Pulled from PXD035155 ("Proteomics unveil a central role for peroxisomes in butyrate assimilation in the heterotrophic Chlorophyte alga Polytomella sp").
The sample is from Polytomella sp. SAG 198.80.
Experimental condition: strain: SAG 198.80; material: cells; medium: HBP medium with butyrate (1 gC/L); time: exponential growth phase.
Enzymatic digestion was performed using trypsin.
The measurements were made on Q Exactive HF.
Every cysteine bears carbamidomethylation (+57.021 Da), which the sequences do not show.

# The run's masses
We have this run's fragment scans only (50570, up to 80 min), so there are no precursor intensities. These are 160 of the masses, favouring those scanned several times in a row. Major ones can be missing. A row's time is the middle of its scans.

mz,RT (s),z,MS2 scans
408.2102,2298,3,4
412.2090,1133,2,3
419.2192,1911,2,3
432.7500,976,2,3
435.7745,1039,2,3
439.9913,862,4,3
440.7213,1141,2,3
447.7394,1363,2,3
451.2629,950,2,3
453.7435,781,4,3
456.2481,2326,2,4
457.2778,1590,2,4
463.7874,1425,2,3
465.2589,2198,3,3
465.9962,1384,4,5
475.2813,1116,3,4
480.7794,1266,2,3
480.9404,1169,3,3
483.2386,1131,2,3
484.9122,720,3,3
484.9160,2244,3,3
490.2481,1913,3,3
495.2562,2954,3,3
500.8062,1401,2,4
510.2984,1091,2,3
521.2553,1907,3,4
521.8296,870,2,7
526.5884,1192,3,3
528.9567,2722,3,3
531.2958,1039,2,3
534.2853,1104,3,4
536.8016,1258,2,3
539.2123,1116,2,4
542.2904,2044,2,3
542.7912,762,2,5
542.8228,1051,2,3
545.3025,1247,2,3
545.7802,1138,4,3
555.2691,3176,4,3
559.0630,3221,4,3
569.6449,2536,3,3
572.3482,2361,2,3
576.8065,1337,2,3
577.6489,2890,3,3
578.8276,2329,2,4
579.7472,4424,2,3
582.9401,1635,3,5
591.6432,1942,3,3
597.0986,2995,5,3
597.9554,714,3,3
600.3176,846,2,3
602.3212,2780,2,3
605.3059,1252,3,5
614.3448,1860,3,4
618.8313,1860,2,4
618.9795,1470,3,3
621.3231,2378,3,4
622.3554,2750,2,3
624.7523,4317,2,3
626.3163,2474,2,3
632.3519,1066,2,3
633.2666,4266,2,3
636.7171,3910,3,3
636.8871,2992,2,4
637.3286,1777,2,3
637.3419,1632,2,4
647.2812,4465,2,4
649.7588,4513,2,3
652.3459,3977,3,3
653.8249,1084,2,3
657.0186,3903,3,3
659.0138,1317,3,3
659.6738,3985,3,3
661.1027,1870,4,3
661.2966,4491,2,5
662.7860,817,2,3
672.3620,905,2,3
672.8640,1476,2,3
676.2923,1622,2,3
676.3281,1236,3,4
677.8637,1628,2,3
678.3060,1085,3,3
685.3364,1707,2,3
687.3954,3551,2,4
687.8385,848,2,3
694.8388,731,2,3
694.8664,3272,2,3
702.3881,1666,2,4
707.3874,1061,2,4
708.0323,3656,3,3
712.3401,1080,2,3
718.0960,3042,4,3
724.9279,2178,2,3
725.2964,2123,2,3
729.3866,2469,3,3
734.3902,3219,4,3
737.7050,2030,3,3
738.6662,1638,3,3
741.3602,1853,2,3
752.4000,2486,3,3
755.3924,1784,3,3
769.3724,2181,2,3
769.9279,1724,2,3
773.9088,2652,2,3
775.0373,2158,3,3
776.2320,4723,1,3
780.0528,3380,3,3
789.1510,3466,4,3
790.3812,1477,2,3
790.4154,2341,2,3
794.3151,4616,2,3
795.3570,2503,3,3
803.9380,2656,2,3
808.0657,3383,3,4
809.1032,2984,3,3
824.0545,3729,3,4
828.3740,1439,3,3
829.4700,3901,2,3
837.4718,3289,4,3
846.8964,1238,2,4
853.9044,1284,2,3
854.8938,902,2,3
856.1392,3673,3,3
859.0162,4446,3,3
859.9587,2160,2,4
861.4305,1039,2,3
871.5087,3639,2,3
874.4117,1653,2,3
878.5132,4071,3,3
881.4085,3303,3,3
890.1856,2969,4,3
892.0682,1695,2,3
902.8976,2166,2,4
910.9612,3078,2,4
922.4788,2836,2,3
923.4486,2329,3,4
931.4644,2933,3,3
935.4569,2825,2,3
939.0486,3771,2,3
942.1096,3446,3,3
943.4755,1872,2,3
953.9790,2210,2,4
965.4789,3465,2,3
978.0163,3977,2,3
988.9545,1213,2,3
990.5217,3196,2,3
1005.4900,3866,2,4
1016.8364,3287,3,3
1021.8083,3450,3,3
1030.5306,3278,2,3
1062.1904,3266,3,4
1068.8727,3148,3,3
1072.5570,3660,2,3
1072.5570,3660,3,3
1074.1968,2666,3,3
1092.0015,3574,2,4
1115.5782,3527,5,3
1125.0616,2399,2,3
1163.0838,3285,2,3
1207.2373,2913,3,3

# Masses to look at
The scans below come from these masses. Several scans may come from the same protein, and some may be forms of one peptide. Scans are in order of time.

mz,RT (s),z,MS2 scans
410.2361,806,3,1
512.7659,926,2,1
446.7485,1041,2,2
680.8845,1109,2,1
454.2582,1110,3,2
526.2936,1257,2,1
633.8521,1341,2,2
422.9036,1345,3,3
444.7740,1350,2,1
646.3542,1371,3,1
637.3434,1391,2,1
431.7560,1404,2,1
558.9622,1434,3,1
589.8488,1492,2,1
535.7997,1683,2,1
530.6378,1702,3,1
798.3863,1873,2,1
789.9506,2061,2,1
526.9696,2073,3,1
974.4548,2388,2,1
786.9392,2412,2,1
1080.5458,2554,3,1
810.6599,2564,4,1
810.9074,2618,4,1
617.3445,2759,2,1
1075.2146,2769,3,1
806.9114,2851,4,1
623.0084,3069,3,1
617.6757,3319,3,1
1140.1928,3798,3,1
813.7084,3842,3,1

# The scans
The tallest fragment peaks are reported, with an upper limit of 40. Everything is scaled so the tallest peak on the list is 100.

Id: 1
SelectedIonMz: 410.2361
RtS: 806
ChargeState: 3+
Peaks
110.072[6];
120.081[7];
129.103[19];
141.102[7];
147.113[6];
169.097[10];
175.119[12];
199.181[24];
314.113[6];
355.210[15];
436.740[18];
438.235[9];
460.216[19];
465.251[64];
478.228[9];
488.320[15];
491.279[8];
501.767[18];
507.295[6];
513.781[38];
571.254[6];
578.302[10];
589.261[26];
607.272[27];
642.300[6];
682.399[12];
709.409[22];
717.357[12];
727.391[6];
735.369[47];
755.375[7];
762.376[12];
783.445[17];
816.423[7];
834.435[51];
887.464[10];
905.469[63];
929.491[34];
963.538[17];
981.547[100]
Candidates:
* LIPAVKEW[Oxidation]EK, moderate
Peak identities: y(1)-H2O = 129.103; y(1) = 147.113; a(2) = 199.181; y(3)-H2O = 460.216; y(3) = 478.228; y(8)++ = 501.767; y(4)-H2O = 589.261; y(4) = 607.272; y(5)-H2O = 717.357; y(5) = 735.369; y(6)-H2O = 816.423; y(6) = 834.435; y(7)-H2O = 887.464; y(7) = 905.469

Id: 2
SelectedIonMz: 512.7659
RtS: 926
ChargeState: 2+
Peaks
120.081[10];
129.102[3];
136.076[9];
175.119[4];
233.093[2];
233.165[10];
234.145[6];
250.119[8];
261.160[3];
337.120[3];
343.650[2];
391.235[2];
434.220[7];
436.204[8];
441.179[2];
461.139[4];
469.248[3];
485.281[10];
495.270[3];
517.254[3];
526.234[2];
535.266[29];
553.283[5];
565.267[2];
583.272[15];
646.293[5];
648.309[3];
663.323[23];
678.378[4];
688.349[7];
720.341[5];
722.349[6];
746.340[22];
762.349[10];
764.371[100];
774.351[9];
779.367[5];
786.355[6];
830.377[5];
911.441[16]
Candidates:
* LFTQTGAMR, very high
Peak identities: immonium F = 120.081; y(1) = 175.119; a(2) = 233.165; b(2) = 261.160; y(4) = 434.220; y(5)-H2O = 517.254; y(5) = 535.266; y(6)-NH3 = 646.293; y(6) = 663.323; y(7) = 764.371; y(8) = 911.441
Apparently also in the isolation window: NYYFSDSK (2+), giving y(2) = 234.145; y(4) = 436.204; b(3) = 441.179; y(5) = 583.272; y(6) = 746.340

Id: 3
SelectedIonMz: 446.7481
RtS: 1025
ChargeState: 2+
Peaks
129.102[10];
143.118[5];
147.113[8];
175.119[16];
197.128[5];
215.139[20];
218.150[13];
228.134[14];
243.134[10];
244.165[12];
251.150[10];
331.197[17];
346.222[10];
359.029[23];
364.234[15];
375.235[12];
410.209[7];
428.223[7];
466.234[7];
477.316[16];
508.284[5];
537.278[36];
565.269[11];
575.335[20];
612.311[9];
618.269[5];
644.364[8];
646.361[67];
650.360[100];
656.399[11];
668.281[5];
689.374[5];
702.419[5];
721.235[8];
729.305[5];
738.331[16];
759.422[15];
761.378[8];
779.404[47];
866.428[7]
Candidates:
* LELAQYR, very high
Peak identities: y(1) = 175.119; a(2) = 215.139; b(2) = 243.134; y(4) = 537.278; y(5) = 650.360; y(6) = 779.404

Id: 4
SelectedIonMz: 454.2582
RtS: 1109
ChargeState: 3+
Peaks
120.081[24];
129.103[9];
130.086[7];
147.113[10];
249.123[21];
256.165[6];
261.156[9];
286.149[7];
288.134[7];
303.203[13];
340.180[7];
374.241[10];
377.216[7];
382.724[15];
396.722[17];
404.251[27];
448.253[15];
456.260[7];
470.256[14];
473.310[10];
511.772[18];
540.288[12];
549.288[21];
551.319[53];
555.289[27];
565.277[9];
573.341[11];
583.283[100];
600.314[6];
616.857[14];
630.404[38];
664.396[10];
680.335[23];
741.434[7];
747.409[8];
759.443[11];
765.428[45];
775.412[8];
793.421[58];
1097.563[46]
Candidates:
* QSVREPLFTGVK, very high
Peak identities: immonium F = 120.081; y(1)-H2O = 129.103; y(1)-NH3 = 130.086; y(1) = 147.113; int. FT = 249.123; int. RE = 286.149; y(3) = 303.203; b(6)-H2O++ = 340.180; b(7)-H2O++ = 396.722; y(4) = 404.251; p-H2O+++ = 448.253; b(8)-H2O++ = 470.256; b(10)-H2O++ = 549.288; y(5) = 551.319; y(10)++ = 573.341; b(5)-NH3 = 583.283; b(5) = 600.314; y(11)++ = 616.857; y(6) = 664.396; b(6)-NH3 = 680.335; b(7)-NH3 = 793.421; b(10)-H2O = 1097.563

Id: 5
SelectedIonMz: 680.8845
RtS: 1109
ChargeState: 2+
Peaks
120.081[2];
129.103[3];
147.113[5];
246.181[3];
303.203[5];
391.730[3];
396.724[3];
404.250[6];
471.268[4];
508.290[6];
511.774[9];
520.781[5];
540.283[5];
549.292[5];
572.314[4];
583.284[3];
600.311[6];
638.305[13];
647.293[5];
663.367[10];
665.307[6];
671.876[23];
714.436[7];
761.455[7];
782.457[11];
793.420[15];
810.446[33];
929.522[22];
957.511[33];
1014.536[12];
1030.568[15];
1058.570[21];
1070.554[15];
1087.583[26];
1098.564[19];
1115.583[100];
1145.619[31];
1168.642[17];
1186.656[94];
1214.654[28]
The same neutral mass as scan 4, in a different charge state and at about the same time. Shared peaks include that scan's b(5), y(1), y(3) and y(4).
Candidates:
* QSVREPLFTGVK, very high
Peak identities: immonium F = 120.081; y(1)-H2O = 129.103; y(1) = 147.113; y(2) = 246.181; y(3) = 303.203; b(7)-H2O++ = 396.724; y(4) = 404.250; b(4) = 471.268; b(9)-H2O++ = 520.781; b(10)-H2O++ = 549.292; a(5) = 572.314; b(5)-NH3 = 583.284; b(5) = 600.311; p-H2O++ = 671.876; y(7) = 761.455; a(7) = 782.457; b(7)-NH3 = 793.420; b(7) = 810.446; a(8) = 929.522; b(8) = 957.511; a(9) = 1030.568; b(9) = 1058.570; a(10) = 1087.583; b(10)-NH3 = 1098.564; b(10) = 1115.583; a(11) = 1186.656; b(11) = 1214.654

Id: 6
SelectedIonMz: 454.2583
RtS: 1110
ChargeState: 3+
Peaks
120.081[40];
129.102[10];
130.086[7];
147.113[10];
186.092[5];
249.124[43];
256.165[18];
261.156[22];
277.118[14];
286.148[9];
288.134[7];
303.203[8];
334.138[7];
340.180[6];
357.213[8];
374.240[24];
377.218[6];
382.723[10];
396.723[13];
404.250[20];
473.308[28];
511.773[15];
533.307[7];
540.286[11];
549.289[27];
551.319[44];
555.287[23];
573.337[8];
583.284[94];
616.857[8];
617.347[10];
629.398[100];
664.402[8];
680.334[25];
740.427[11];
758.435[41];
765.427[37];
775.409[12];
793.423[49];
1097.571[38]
Same precursor as scan 4 and at about the same time. Shared peaks include scan 4's y(1), y(3), y(4), y(5), y(6), y(10)++ and y(11)++.
Candidates:
* QSVREPLFTGVK, very high
Peak identities: immonium F = 120.081; y(1)-H2O = 129.102; y(1)-NH3 = 130.086; y(1) = 147.113; int. FT = 249.124; y(3) = 303.203; b(6)-H2O++ = 340.180; b(7)-H2O++ = 396.723; y(4) = 404.250; y(5)-H2O = 533.307; b(10)-H2O++ = 549.289; y(5) = 551.319; y(10)++ = 573.337; b(5)-NH3 = 583.284; y(11)++ = 616.857; y(6) = 664.402; b(6)-NH3 = 680.334; b(7)-NH3 = 793.423; b(10)-H2O = 1097.571
Apparently also in the isolation window: FEGVVLNK (2+), giving y(2) = 261.156; b(2) = 277.118; b(3) = 334.138; y(3) = 374.240; y(4) = 473.308; y(6) = 629.398

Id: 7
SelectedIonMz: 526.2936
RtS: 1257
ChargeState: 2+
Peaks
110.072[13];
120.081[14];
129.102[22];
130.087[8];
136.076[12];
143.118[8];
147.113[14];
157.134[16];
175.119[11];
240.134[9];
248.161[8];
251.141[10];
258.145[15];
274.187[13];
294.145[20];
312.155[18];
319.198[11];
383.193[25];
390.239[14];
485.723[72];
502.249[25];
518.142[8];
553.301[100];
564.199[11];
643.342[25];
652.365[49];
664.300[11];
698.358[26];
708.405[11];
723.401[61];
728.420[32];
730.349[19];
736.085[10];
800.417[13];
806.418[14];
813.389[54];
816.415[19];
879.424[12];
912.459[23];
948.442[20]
Candidates:
* QTVAVYAATK, very high
Peak identities: y(1)-H2O = 129.102; y(1)-NH3 = 130.087; immonium Y = 136.076; y(1) = 147.113; y(2) = 248.161; b(3)-NH3 = 312.155; y(3) = 319.198; b(4)-NH3 = 383.193; y(4) = 390.239; y(5) = 553.301; y(6) = 652.365; y(7) = 723.401

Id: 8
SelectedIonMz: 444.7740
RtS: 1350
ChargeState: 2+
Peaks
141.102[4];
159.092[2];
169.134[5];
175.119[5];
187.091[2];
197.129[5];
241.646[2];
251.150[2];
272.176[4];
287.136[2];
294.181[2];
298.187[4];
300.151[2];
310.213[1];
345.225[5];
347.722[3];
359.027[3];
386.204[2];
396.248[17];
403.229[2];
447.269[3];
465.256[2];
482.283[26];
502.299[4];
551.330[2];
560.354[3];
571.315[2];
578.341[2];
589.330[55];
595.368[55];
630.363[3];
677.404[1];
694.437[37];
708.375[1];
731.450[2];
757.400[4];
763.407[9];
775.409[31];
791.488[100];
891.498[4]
Candidates:
* PPVIHLGR, very high
Peak identities: int. PV-CO = 169.134; y(1) = 175.119; int. PV = 197.129; y(4)++ = 241.646; int. IH = 251.150; b(3) = 294.181; y(5)++ = 298.187; int. PVI = 310.213; y(3) = 345.225; y(6)++ = 347.722; y(7)++ = 396.248; int. PVIH = 447.269; y(4)-NH3 = 465.256; y(4) = 482.283; int. PVIHL = 560.354; y(5)-NH3 = 578.341; y(5) = 595.368; y(6)-NH3 = 677.404; y(6) = 694.437; y(7) = 791.488

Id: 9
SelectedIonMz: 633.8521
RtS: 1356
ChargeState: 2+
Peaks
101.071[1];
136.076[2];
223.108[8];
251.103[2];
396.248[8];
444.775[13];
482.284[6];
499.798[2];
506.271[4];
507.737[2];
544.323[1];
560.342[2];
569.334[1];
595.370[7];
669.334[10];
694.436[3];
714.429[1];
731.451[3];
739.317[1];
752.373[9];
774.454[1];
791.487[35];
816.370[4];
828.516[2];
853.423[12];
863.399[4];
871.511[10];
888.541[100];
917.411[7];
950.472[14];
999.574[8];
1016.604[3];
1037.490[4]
Relative to scan 8, the neutral mass is about 378.16 Da heavier. The peaks in common include scan 8's y(4), y(5), y(6), y(7) and y(7)++.
Candidates:
* SYQPPVIHLGR, very high
Peak identities: immonium Q = 101.071; immonium Y = 136.076; a(2) = 223.108; b(2) = 251.103; y(7)++ = 396.248; y(8)++ = 444.775; y(4) = 482.284; int. PPVIH = 544.323; y(5) = 595.370; y(6) = 694.436; y(7) = 791.487; y(8)-NH3 = 871.511; y(8) = 888.541; y(9)-NH3 = 999.574; y(9) = 1016.604

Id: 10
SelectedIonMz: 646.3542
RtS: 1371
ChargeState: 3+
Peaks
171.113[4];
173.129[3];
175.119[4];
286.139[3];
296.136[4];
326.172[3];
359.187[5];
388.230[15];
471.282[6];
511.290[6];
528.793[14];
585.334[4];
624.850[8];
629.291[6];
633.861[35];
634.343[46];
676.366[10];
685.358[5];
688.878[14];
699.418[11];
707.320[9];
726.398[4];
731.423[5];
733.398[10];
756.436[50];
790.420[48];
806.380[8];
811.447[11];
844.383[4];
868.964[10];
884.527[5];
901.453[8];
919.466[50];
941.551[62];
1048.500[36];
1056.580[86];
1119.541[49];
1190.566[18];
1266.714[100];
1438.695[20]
Candidates:
* VTDGLGQPIDGKGPLTNVR, very high
Peak identities: int. GL = 171.113; a(2) = 173.129; y(1) = 175.119; int. DGL = 286.139; int. PID = 326.172; y(3) = 388.230; y(9)++ = 471.282; int. PIDGK = 511.290; y(10)++ = 528.793; y(11)++ = 585.334; y(12)-H2O++ = 624.850; y(12)++ = 633.861; y(6) = 699.418; y(14)++ = 726.398; y(7) = 756.436; y(16)++ = 811.447; y(17)++ = 868.964; y(8) = 884.527; y(9) = 941.551; y(10) = 1056.580; y(12) = 1266.714

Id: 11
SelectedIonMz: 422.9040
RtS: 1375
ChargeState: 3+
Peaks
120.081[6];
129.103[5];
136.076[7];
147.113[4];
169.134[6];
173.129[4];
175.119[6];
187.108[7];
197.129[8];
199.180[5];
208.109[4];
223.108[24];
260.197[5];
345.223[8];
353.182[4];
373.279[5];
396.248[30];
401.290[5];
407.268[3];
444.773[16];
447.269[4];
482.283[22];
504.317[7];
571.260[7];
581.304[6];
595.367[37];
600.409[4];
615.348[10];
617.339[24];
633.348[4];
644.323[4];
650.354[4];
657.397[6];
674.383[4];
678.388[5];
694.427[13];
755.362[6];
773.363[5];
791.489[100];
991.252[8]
Same neutral mass as scan 9, in a different charge state and at about the same time. The peaks in common include scan 9's y(4), y(5), y(7), y(7)++ and y(8)++.
Candidates:
* SYQPPVIHLGR, very high
Peak identities: immonium Y = 136.076; int. PV-CO = 169.134; y(1) = 175.119; int. PV = 197.129; a(2) = 223.108; y(3) = 345.223; y(7)++ = 396.248; y(8)++ = 444.773; int. PVIH = 447.269; y(4) = 482.283; y(5) = 595.367; y(7) = 791.489

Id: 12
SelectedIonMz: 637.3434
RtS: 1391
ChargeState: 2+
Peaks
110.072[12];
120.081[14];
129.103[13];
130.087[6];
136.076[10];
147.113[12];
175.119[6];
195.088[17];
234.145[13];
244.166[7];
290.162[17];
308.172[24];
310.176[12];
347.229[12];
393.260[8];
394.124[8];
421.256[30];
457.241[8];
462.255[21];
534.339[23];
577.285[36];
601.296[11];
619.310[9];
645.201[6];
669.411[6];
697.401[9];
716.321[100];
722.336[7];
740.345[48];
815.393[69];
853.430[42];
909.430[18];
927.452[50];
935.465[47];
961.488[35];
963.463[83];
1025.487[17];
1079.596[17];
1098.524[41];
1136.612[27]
Candidates:
* HGLIIYDDLSK, very high
Peak identities: immonium H = 110.072; y(1)-H2O = 129.103; y(1)-NH3 = 130.087; immonium Y = 136.076; y(1) = 147.113; b(2) = 195.088; y(2) = 234.145; b(3)-H2O = 290.162; b(3) = 308.172; y(3) = 347.229; a(4) = 393.260; int. YDD = 394.124; b(4) = 421.256; y(4) = 462.255; b(5) = 534.339; y(5) = 577.285; a(6) = 669.411; b(6) = 697.401; y(6)-H2O = 722.336; y(6) = 740.345; y(7) = 853.430; b(8) = 927.452; y(9) = 1079.596; y(10) = 1136.612

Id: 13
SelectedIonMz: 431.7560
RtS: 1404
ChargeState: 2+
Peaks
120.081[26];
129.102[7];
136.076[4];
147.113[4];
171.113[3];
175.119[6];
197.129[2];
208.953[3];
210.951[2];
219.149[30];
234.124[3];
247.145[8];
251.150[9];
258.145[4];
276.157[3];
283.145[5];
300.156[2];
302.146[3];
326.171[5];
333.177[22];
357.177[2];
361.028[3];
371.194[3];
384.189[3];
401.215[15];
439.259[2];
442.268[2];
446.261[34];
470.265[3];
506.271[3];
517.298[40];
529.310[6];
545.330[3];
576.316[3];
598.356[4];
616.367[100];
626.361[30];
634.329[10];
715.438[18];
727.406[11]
Candidates:
* FVVALGEK, very high
Peak identities: immonium F = 120.081; y(1)-H2O = 129.102; y(1) = 147.113; int. VA = 171.113; a(2) = 219.149; b(2) = 247.145; y(2)-H2O = 258.145; y(2) = 276.157; int. LGE = 300.156; y(3) = 333.177; int. ALGE = 371.194; y(4) = 446.261; y(5) = 517.298; y(6)-H2O = 598.356; y(6) = 616.367; y(7) = 715.438

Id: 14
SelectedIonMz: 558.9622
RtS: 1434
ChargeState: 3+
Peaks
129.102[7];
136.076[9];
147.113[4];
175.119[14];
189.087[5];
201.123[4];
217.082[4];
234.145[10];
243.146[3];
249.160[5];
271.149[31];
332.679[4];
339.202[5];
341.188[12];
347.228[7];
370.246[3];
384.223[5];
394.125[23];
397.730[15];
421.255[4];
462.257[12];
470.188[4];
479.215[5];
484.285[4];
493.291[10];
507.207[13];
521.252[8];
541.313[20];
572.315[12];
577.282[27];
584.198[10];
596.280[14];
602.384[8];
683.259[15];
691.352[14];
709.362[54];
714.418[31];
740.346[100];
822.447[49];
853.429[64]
Against scan 12, this peptide measures about 401.19 Da heavier. The peaks in common include that scan's y(1), y(2), y(3), y(4), y(5), y(6) and y(7). Moved by the same mass: that scan's b(2) to 596.280 (b(6) here), b(3) to 709.362 (b(7) here), b(4) to 822.447 (b(8) here).
Candidates:
* DTGKHGLIIYDDLSK, very high
Peak identities: y(1)-H2O = 129.102; immonium Y = 136.076; y(1) = 147.113; a(2) = 189.087; int. LS = 201.123; b(2) = 217.082; y(2) = 234.145; y(3) = 347.228; int. YDD = 394.125; int. HGLI = 421.255; y(4) = 462.257; int. IYDD = 507.207; b(5)-H2O = 521.252; y(5) = 577.282; b(6) = 596.280; b(7)-H2O = 691.352; b(7) = 709.362; y(6) = 740.346; b(8) = 822.447; y(7) = 853.429

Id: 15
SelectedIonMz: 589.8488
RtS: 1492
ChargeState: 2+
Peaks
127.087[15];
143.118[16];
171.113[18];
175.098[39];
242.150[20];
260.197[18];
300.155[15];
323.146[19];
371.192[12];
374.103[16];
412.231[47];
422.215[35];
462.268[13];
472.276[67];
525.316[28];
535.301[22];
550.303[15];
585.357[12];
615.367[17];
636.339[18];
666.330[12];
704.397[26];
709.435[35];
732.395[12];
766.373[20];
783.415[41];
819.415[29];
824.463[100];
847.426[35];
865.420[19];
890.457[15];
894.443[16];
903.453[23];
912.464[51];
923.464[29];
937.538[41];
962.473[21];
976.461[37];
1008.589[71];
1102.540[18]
Candidates:
* AVAIDAIIHQK, very high
Peak identities: a(2) = 143.118; b(2) = 171.113; b(3) = 242.150; int. AID = 300.155; int. AIDA = 371.192; y(3) = 412.231; y(4) = 525.316; y(6) = 709.435; y(7) = 824.463; y(8) = 937.538; y(9) = 1008.589

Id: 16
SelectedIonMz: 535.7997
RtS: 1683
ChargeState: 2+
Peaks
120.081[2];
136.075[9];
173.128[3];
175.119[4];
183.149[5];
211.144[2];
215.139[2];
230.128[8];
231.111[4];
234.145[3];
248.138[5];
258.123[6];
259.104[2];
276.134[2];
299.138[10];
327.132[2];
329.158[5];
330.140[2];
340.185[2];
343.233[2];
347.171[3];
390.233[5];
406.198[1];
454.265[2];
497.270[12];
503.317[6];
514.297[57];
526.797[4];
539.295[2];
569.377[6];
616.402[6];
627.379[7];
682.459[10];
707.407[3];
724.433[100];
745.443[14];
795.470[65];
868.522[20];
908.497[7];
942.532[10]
Candidates:
* QFAPIPIER, high
Peak identities: immonium F = 120.081; y(1) = 175.119; int. PI-CO = 183.149; int. PI = 211.144; a(2) = 248.138; b(2)-H2O = 258.123; b(2)-NH3 = 259.104; b(2) = 276.134; b(3)-H2O = 329.158; b(3)-NH3 = 330.140; int. PIE = 340.185; b(3) = 347.171; y(4)-NH3 = 497.270; y(4) = 514.297; p-H2O++ = 526.797; b(5)-H2O = 539.295; y(5) = 627.379; y(6)-NH3 = 707.407; y(6) = 724.433; y(7) = 795.470; y(8) = 942.532
Apparently also in the isolation window: YYELLGVSK (2+), giving y(2) = 234.145; b(2) = 327.132; y(4) = 390.233; y(5) = 503.317; y(6) = 616.402; y(7) = 745.443

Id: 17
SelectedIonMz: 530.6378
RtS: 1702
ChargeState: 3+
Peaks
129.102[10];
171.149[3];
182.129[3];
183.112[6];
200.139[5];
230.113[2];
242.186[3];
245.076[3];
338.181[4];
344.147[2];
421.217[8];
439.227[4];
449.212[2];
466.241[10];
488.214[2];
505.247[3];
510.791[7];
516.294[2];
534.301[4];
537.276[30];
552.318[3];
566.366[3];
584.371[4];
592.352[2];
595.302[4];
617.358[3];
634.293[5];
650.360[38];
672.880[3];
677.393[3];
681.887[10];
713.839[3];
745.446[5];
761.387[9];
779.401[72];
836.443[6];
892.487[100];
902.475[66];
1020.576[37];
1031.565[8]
Compared with scan 3, the neutral mass is about 697.41 Da heavier. The peaks in common include scan 3's y(4), y(5) and y(6).
Candidates:
* QVAGTLKLELAQYR, very high
Peak identities: a(2) = 200.139; int. AGT = 230.113; int. LK = 242.186; y(2) = 338.181; b(5)-H2O = 439.227; y(3)-NH3 = 449.212; y(3) = 466.241; y(8)++ = 510.791; y(4) = 537.276; b(6)-H2O = 552.318; y(5) = 650.360; y(12)-H2O++ = 672.880; y(12)++ = 681.887; y(6)-H2O = 761.387; y(6) = 779.401; y(7) = 892.487; y(8) = 1020.576

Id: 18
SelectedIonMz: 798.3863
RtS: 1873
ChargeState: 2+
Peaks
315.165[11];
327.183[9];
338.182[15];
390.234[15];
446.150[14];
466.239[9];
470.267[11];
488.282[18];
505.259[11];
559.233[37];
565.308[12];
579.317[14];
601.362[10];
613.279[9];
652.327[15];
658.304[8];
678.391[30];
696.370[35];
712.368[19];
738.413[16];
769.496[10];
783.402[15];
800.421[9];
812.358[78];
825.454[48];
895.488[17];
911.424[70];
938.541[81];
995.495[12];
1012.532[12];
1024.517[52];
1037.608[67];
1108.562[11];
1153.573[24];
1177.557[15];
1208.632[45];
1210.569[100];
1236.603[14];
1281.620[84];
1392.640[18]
Candidates:
* SVQAGELVCFDSGVK, very high
Peak identities: b(3) = 315.165; y(4) = 390.234; y(5) = 505.259; y(6) = 652.327; y(7) = 812.358; y(8) = 911.424; y(9) = 1024.517; y(11) = 1210.569; y(12) = 1281.620; y(13)-NH3 = 1392.640

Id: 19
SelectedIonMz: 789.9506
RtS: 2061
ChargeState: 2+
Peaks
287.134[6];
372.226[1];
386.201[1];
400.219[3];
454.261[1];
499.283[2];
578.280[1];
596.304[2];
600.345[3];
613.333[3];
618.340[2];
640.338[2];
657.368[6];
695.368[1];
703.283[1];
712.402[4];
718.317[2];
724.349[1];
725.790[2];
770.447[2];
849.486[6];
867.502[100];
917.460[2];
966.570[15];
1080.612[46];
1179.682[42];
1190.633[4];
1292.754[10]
Candidates:
* TGQIVNVPIGPGTLGR, very high
Peak identities: b(3) = 287.134; a(4) = 372.226; b(4) = 400.219; b(5) = 499.283; b(6)-NH3 = 596.304; y(6) = 600.345; b(6) = 613.333; y(7)-NH3 = 640.338; y(7) = 657.368; b(7)-NH3 = 695.368; b(7) = 712.402; y(8) = 770.447; y(9)-H2O = 849.486; y(9) = 867.502; y(10) = 966.570; y(11) = 1080.612; y(12) = 1179.682; y(13) = 1292.754

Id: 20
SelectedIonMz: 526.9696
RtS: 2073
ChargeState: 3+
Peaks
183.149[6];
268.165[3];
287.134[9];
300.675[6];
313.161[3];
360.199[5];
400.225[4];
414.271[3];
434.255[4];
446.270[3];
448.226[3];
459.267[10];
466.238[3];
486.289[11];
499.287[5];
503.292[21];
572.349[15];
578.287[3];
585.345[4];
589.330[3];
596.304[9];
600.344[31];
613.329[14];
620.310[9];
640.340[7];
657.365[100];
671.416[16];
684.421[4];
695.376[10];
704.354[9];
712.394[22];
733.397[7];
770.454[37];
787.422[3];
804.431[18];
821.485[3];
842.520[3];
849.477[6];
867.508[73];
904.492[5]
Same neutral mass as scan 19, in a different charge state and at about the same time. Shared peaks include scan 19's b(3), b(5), b(6), b(7), y(6), y(7), y(8) and y(9).
Candidates:
* TGQIVNVPIGPGTLGR, very high
Peak identities: int. PIG = 268.165; b(3) = 287.134; y(6)++ = 300.675; y(9)++ = 434.255; y(4) = 446.270; b(5) = 499.287; y(5) = 503.292; b(6)-NH3 = 596.304; y(6) = 600.344; b(6) = 613.329; y(7)-NH3 = 640.340; y(7) = 657.365; b(7)-NH3 = 695.376; b(7) = 712.394; y(8) = 770.454; y(9) = 867.508

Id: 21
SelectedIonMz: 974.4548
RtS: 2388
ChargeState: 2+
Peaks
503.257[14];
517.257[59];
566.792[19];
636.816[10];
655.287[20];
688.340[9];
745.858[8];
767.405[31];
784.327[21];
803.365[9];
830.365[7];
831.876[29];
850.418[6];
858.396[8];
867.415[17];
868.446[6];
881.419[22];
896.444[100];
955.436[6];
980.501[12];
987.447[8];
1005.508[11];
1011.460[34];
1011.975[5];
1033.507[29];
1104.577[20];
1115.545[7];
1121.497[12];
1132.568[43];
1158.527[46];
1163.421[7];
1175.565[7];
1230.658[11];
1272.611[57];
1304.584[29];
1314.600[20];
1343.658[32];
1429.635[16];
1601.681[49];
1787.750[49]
Candidates:
* ESDTGIAPPSTWDLVSDR selected as M+2, low
Peak identities: y(11)++ = 636.816; b(10) = 955.436; y(10)-NH3 = 1158.527; y(10) = 1175.565; y(11) = 1272.611; y(12) = 1343.658

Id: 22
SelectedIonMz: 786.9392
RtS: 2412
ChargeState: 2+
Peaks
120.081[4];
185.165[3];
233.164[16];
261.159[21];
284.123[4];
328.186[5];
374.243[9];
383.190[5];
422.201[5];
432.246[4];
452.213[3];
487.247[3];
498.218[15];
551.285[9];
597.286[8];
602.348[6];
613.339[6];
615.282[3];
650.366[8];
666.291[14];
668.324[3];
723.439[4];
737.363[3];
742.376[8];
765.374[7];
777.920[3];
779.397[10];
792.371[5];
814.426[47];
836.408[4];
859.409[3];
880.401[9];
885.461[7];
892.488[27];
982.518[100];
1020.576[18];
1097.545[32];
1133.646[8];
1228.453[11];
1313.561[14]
Relative to scan 17, the neutral mass is about 17.03 Da lighter. Recurring here: that scan's y(5), y(6), y(7) and y(8).
Candidates:
* [Gln->pyro-Glu]-QVAGTLKLELAQYR, high
Peak identities: b(5)-H2O = 422.201; y(5) = 650.366; p-H2O++ = 777.920; y(6) = 779.397; y(7) = 892.488; y(8) = 1020.576; y(9) = 1133.646

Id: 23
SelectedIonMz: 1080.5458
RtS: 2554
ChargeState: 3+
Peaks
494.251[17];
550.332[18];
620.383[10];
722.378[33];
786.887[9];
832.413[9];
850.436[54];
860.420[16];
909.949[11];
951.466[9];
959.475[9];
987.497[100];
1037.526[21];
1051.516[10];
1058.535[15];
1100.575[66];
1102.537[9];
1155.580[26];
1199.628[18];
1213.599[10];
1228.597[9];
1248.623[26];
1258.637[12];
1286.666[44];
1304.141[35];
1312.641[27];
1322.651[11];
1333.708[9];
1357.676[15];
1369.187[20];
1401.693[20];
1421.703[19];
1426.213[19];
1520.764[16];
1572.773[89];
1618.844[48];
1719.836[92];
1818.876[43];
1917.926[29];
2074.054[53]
Candidates:
* GM[Oxidation]ALNLQADHVGVVVFGNDSVIHQGDLVYR, very high
Peak identities: y(8)++ = 494.251; y(4) = 550.332; y(6) = 722.378; y(14)++ = 786.887; y(7)-H2O = 832.413; y(7) = 850.436; y(15)++ = 860.420; y(16)++ = 909.949; y(17)++ = 959.475; y(8) = 987.497; y(19)++ = 1037.526; y(9) = 1100.575; y(21)++ = 1155.580; y(10) = 1199.628; y(23)++ = 1248.623; b(13)-CH4SO = 1258.637; y(11) = 1286.666; y(24)-NH3++ = 1304.141; y(24)++ = 1312.641; b(13) = 1322.651; y(25)++ = 1369.187; y(12) = 1401.693; b(14) = 1421.703; y(26)++ = 1426.213; b(15) = 1520.764; y(14) = 1572.773; y(15) = 1719.836; y(16) = 1818.876; y(19) = 2074.054

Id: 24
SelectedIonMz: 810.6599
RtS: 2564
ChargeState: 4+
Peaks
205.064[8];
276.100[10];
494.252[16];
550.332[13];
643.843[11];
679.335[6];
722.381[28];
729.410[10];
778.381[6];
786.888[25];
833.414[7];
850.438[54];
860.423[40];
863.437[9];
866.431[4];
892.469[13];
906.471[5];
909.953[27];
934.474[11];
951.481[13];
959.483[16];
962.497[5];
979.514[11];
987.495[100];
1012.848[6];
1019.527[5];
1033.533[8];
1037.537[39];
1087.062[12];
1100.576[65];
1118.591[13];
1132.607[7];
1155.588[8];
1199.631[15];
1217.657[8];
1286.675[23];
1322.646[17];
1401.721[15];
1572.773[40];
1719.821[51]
Same neutral mass as scan 23, in a different charge state and at about the same time. Shared peaks include that scan's y(14), y(14)++, y(15), y(15)++, y(16)++, y(17)++, y(19)++ and y(21)++.
Candidates:
* GM[Oxidation]ALNLQADHVGVVVFGNDSVIHQGDLVYR, very high
Peak identities: b(2) = 205.064; b(3) = 276.100; y(8)++ = 494.252; y(4) = 550.332; y(11)++ = 643.843; y(6) = 722.381; y(14)-NH3++ = 778.381; y(14)++ = 786.888; y(7)-NH3 = 833.414; y(7) = 850.438; y(15)++ = 860.423; b(9)-CH4SO = 866.431; y(16)++ = 909.953; y(17)++ = 959.483; y(8) = 987.495; y(19)++ = 1037.537; y(20)++ = 1087.062; y(9) = 1100.576; y(21)++ = 1155.588; y(10) = 1199.631; y(11) = 1286.675; b(13) = 1322.646; y(12) = 1401.721; y(14) = 1572.773; y(15) = 1719.821

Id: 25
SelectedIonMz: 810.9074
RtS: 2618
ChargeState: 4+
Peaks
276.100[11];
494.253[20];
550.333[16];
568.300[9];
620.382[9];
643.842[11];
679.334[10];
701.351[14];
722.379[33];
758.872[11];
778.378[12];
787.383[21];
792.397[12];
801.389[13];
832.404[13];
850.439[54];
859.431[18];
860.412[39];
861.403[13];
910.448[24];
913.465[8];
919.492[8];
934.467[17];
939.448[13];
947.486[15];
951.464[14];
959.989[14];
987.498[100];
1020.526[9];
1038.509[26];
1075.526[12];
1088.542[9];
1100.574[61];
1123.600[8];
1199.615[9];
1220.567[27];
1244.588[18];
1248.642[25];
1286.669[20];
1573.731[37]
Compared with scan 23, this peptide measures about 0.98 Da heavier. Recurring here: scan 23's y(4), y(6), y(7), y(8), y(8)++, y(9) and y(11). Shifted by that mass, divided by the ion's charge: that scan's y(14) to 1573.731, y(14)++ to 787.383, y(16)++ to 910.448, y(17)++ to 959.989.
Candidates:
* GM[Oxidation]ALNLQADHVGVVVFGN[Deamidated]DSVIHQGDLVYR, very high
Peak identities: b(3) = 276.100; y(8)++ = 494.253; y(4) = 550.333; y(11)++ = 643.842; y(12)++ = 701.351; y(6) = 722.379; y(13)++ = 758.872; y(14)-H2O++ = 778.378; y(14)++ = 787.383; y(7) = 850.439; b(25)+++ = 859.431; y(16)++ = 910.448; y(25)+++ = 913.465; y(26)+++ = 951.464; y(17)++ = 959.989; y(8) = 987.498; y(9) = 1100.574; y(11) = 1286.669; y(14) = 1573.731

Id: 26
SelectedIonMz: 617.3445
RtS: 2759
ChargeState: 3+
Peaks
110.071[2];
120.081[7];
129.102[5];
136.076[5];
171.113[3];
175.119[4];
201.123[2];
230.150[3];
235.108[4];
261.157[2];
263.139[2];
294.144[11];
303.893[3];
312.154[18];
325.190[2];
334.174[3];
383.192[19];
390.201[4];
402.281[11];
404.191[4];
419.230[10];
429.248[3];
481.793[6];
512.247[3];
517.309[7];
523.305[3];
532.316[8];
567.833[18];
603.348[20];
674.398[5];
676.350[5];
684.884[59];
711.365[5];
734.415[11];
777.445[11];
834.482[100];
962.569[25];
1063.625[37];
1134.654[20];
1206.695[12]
Candidates:
* [Gln->pyro-Glu]-QTVAVYAATKGFLDKVR, very high
Peak identities: immonium F = 120.081; immonium Y = 136.076; int. VA = 171.113; y(1) = 175.119; int. TV = 201.123; int. TK = 230.150; int. YA = 235.108; int. VY = 263.139; b(3)-H2O = 294.144; b(3) = 312.154; int. AVY = 334.174; b(4) = 383.192; y(3) = 402.281; y(8)++ = 481.793; y(4) = 517.309; y(9)-H2O++ = 523.305; y(9)++ = 532.316; y(10)++ = 567.833; y(11)++ = 603.348; y(12)++ = 684.884; y(13)++ = 734.415; y(7) = 834.482; y(8) = 962.569; y(9) = 1063.625; y(10) = 1134.654

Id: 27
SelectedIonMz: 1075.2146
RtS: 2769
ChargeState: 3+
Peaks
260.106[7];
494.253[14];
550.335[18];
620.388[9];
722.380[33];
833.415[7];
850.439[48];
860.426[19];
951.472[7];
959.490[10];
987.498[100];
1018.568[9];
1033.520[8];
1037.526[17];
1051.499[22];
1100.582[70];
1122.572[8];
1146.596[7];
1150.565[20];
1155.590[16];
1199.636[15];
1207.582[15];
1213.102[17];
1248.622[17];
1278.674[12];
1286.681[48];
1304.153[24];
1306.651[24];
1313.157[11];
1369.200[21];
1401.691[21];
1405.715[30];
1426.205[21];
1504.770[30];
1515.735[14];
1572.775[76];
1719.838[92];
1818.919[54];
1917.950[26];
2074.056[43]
Relative to scan 24, the neutral mass is about 15.99 Da lighter. Recurring here: scan 24's y(11), y(12), y(14), y(15), y(15)++, y(17)++, y(19)++ and y(21)++. Moved by the same mass: that scan's b(3) to 260.106, b(13) to 1306.651.
Candidates:
* GMALNLQADHVGVVVFGNDSVIHQGDLVYR, very high
Peak identities: b(3) = 260.106; y(8)++ = 494.253; y(4) = 550.335; y(6) = 722.380; y(7)-NH3 = 833.415; y(7) = 850.439; y(15)++ = 860.426; y(17)++ = 959.490; y(8) = 987.498; y(19)++ = 1037.526; b(10) = 1051.499; y(9) = 1100.582; a(11) = 1122.572; y(21)-H2O++ = 1146.596; b(11) = 1150.565; y(21)++ = 1155.590; y(10) = 1199.636; b(12) = 1207.582; y(22)++ = 1213.102; y(23)++ = 1248.622; y(11) = 1286.681; y(24)-NH3++ = 1304.153; b(13) = 1306.651; y(25)++ = 1369.200; y(12) = 1401.691; b(14) = 1405.715; y(26)++ = 1426.205; b(15) = 1504.770; y(13) = 1515.735; y(14) = 1572.775; y(15) = 1719.838; y(16) = 1818.919; y(17) = 1917.950; y(19) = 2074.056

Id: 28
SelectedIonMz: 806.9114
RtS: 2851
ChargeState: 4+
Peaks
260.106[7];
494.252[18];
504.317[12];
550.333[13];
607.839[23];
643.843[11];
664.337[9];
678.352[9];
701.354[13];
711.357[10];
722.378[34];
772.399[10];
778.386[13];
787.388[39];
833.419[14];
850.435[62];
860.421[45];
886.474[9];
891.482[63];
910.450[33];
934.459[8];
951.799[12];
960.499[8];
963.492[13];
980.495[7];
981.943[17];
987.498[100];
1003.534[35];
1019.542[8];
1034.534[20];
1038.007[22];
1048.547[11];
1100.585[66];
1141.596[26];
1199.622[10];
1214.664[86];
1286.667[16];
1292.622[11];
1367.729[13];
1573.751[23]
Against scan 27, the neutral mass is about 0.99 Da heavier. The peaks in common include scan 27's b(3), y(4), y(6), y(7), y(8), y(8)++, y(9) and y(11). Moved by the same mass: that scan's y(14) to 1573.751.
Candidates:
* GMALNLQADHVGVVVFGN[Deamidated]DSVIHQGDLVYR, moderate
* GMALNLQADHVGVVVFGNDSVIHQGDLVYR selected as M+1, very low
Either deamidation, or the instrument picked a heavier isotope.
Peak identities, taking the likeliest candidate: b(3) = 260.106; y(8)++ = 494.252; y(4) = 550.333; y(11)++ = 643.843; y(12)++ = 701.354; b(7)-NH3 = 711.357; y(6) = 722.378; y(14)-H2O++ = 778.386; y(14)++ = 787.388; y(7)-NH3 = 833.419; y(7) = 850.435; y(16)++ = 910.450; y(8) = 987.498; y(9) = 1100.585; y(11) = 1286.667; y(14) = 1573.751

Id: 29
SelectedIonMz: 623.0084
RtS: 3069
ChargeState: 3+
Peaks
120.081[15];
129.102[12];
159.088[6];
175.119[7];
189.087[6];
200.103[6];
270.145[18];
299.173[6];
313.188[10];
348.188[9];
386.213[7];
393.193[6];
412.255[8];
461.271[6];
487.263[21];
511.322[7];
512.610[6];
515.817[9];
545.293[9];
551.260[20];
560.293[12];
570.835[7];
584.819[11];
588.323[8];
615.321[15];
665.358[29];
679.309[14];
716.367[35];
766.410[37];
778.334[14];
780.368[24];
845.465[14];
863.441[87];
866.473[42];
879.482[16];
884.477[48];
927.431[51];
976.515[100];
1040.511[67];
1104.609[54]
Candidates:
* STVAQLVKLFTQTGAM[Oxidation]R, very high
Peak identities: immonium F = 120.081; y(1) = 175.119; b(2) = 189.087; b(3)-H2O = 270.145; int. VAQ = 299.173; int. AQL = 313.188; y(4)-CH4SO = 386.213; y(3) = 393.193; int. VAQL = 412.255; y(5)-CH4SO = 487.263; y(5) = 551.260; y(10)++ = 584.819; y(6)-CH4SO = 615.321; y(6) = 679.309; y(7)-CH4SO = 716.367; y(7) = 780.368; y(8)-CH4SO = 863.441; y(8) = 927.431; y(9) = 1040.511

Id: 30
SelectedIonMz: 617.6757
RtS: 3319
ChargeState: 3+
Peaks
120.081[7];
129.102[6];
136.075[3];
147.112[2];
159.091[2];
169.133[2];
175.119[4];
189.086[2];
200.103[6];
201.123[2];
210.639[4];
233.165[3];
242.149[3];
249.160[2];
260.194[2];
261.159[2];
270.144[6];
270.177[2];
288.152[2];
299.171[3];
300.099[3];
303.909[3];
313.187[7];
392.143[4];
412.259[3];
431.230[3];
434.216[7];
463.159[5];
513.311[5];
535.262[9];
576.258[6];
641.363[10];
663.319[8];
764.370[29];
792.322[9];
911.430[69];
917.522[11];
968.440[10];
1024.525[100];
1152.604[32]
Compared with scan 29, this peptide measures about 16.00 Da lighter. The peaks in common include that scan's b(2) and y(1). Moved by the same mass: that scan's y(5) to 535.262, y(6) to 663.319, y(7) to 764.370, y(8) to 911.430, y(9) to 1024.525.
Candidates:
* STVAQLVKLFTQTGAMR, very high
Peak identities: immonium F = 120.081; y(1) = 175.119; b(2) = 189.086; int. AQ = 200.103; int. TV = 201.123; int. LF-CO = 233.165; int. QL = 242.149; int. LF = 261.159; b(3)-H2O = 270.144; b(3) = 288.152; int. VAQ = 299.171; int. AQL = 313.187; y(4) = 434.216; y(5) = 535.262; y(6) = 663.319; y(7) = 764.370; y(8) = 911.430; y(9) = 1024.525; y(10) = 1152.604

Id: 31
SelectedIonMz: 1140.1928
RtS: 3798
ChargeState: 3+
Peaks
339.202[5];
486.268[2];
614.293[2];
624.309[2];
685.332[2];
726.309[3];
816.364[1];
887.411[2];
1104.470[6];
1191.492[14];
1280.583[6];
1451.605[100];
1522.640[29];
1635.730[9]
Candidates:
* YTIM[Oxidation]VSATASDAAPLQFLAPYSGCAMAEYFR, high
Peak identities: int. PLQ = 339.202; int. PLQF = 486.268; y(4) = 614.293; b(5) = 624.309; y(5) = 685.332; y(12)++ = 726.309; y(6) = 816.364; y(7) = 887.411; y(9) = 1104.470; y(10) = 1191.492; b(13)-H2O = 1280.583; y(12) = 1451.605; y(13) = 1522.640; y(14) = 1635.730

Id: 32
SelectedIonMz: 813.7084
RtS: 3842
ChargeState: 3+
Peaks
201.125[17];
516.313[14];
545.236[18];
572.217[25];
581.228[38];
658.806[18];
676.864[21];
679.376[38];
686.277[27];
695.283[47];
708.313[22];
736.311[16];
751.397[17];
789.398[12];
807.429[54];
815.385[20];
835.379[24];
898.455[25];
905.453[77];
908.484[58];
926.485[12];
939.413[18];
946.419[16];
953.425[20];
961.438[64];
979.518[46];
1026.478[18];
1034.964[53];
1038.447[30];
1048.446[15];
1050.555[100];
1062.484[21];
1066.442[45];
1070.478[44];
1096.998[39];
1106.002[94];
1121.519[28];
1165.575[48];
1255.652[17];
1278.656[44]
Candidates:
* EVAAFAQFGSDLDAATQYVLER with a calcium ion in place of two protons (+37.947 Da) (unlocalised), high
Peak identities: a(2) = 201.125; y(4) = 516.313; y(5) = 679.376; y(6) = 807.429; y(7) = 908.484; y(17)++ = 961.438; y(8) = 979.518; y(18)++ = 1034.964; y(9) = 1050.555; y(19)++ = 1070.478; y(20)-H2O++ = 1096.998; y(20)++ = 1106.002; y(10) = 1165.575; y(11) = 1278.656

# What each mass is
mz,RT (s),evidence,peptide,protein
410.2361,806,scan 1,LIPAVKEW[Oxidation]EK (uncertain),"ATP synthase subunit alpha (A0A7S0V9Y1), if the peptide is right"
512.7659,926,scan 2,LFTQTGAMR,ATP synthase subunit alpha (A0A7S0V9Y1)
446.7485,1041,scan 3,LELAQYR,ATP synthase subunit alpha (A0A7S0V9Y1)
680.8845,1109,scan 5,QSVREPLFTGVK,ATP synthase subunit alpha (A0A7S0V9Y1)
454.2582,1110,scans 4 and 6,QSVREPLFTGVK,ATP synthase subunit alpha (A0A7S0V9Y1)
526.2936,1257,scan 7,QTVAVYAATK,ATP synthase subunit alpha (A0A7S0V9Y1)
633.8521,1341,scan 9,SYQPPVIHLGR,ATP synthase subunit alpha (A0A7S0V9Y1)
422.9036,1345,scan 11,SYQPPVIHLGR,ATP synthase subunit alpha (A0A7S0V9Y1)
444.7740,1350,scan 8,PPVIHLGR,ATP synthase subunit alpha (A0A7S0V9Y1)
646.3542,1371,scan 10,VTDGLGQPIDGKGPLTNVR,ATP synthase subunit alpha (A0A7S0V9Y1)
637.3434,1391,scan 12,HGLIIYDDLSK,ATP synthase subunit alpha (A0A7S0V9Y1)
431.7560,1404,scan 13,FVVALGEK,AAA+ ATPase domain-containing protein (A0A7S0YRT6)
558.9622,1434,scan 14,DTGKHGLIIYDDLSK,ATP synthase subunit alpha (A0A7S0V9Y1)
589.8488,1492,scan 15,AVAIDAIIHQK,ATP synthase subunit alpha (A0A7S0V9Y1)
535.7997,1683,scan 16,QFAPIPIER,ATP synthase subunit alpha (A0A7S0V9Y1)
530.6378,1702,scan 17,QVAGTLKLELAQYR,ATP synthase subunit alpha (A0A7S0V9Y1)
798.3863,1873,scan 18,SVQAGELVCFDSGVK,ATP synthase subunit alpha (A0A7S0V9Y1)
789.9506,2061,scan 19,TGQIVNVPIGPGTLGR,ATP synthase subunit alpha (A0A7S0V9Y1)
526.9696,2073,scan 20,TGQIVNVPIGPGTLGR,ATP synthase subunit alpha (A0A7S0V9Y1)
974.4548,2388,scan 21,ESDTGIAPPSTWDLVSDR selected as M+2 (uncertain),"AAA+ ATPase domain-containing protein (A0A7S0YRT6), if the peptide is right"
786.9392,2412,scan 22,[Gln->pyro-Glu]-QVAGTLKLELAQYR,ATP synthase subunit alpha (A0A7S0V9Y1)
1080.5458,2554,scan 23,GM[Oxidation]ALNLQADHVGVVVFGNDSVIHQGDLVYR,ATP synthase subunit alpha (A0A7S0V9Y1)
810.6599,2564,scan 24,GM[Oxidation]ALNLQADHVGVVVFGNDSVIHQGDLVYR,ATP synthase subunit alpha (A0A7S0V9Y1)
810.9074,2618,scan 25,GM[Oxidation]ALNLQADHVGVVVFGN[Deamidated]DSVIHQGDLVYR,ATP synthase subunit alpha (A0A7S0V9Y1)
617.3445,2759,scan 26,[Gln->pyro-Glu]-QTVAVYAATKGFLDKVR,ATP synthase subunit alpha (A0A7S0V9Y1)
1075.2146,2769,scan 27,GMALNLQADHVGVVVFGNDSVIHQGDLVYR,ATP synthase subunit alpha (A0A7S0V9Y1)
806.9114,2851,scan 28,GMALNLQADHVGVVVFGN[Deamidated]DSVIHQGDLVYR (uncertain),ATP synthase subunit alpha (A0A7S0V9Y1)
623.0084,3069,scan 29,STVAQLVKLFTQTGAM[Oxidation]R,ATP synthase subunit alpha (A0A7S0V9Y1)
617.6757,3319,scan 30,STVAQLVKLFTQTGAMR,ATP synthase subunit alpha (A0A7S0V9Y1)
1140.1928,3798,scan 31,YTIM[Oxidation]VSATASDAAPLQFLAPYSGCAMAEYFR,ATP synthase subunit alpha (A0A7S0V9Y1)
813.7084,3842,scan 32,"EVAAFAQFGSDLDAATQYVLER and a calcium ion in place of two protons (+37.947 Da), position not fixed by the fragments",ATP synthase subunit alpha (A0A7S0V9Y1)

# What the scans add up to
- Scans 2, 3, 4, 5, 6, 7, 8, 9, 10, 11, 12, 14, 15, 16, 17, 18, 19, 20, 22, 23, 24, 25, 26, 27, 28, 29, 30, 31 and 32: 19 peptides of ATP synthase subunit alpha (PPAR00522_LOCUS16928, A0A7S0V9Y1, Polytomella parva). These scans cover residues 76-86, 102-181, 196-207, 233-243, 267-329, 441-476 and 488-513 of its 562 residues. Scan 1 may belong here too.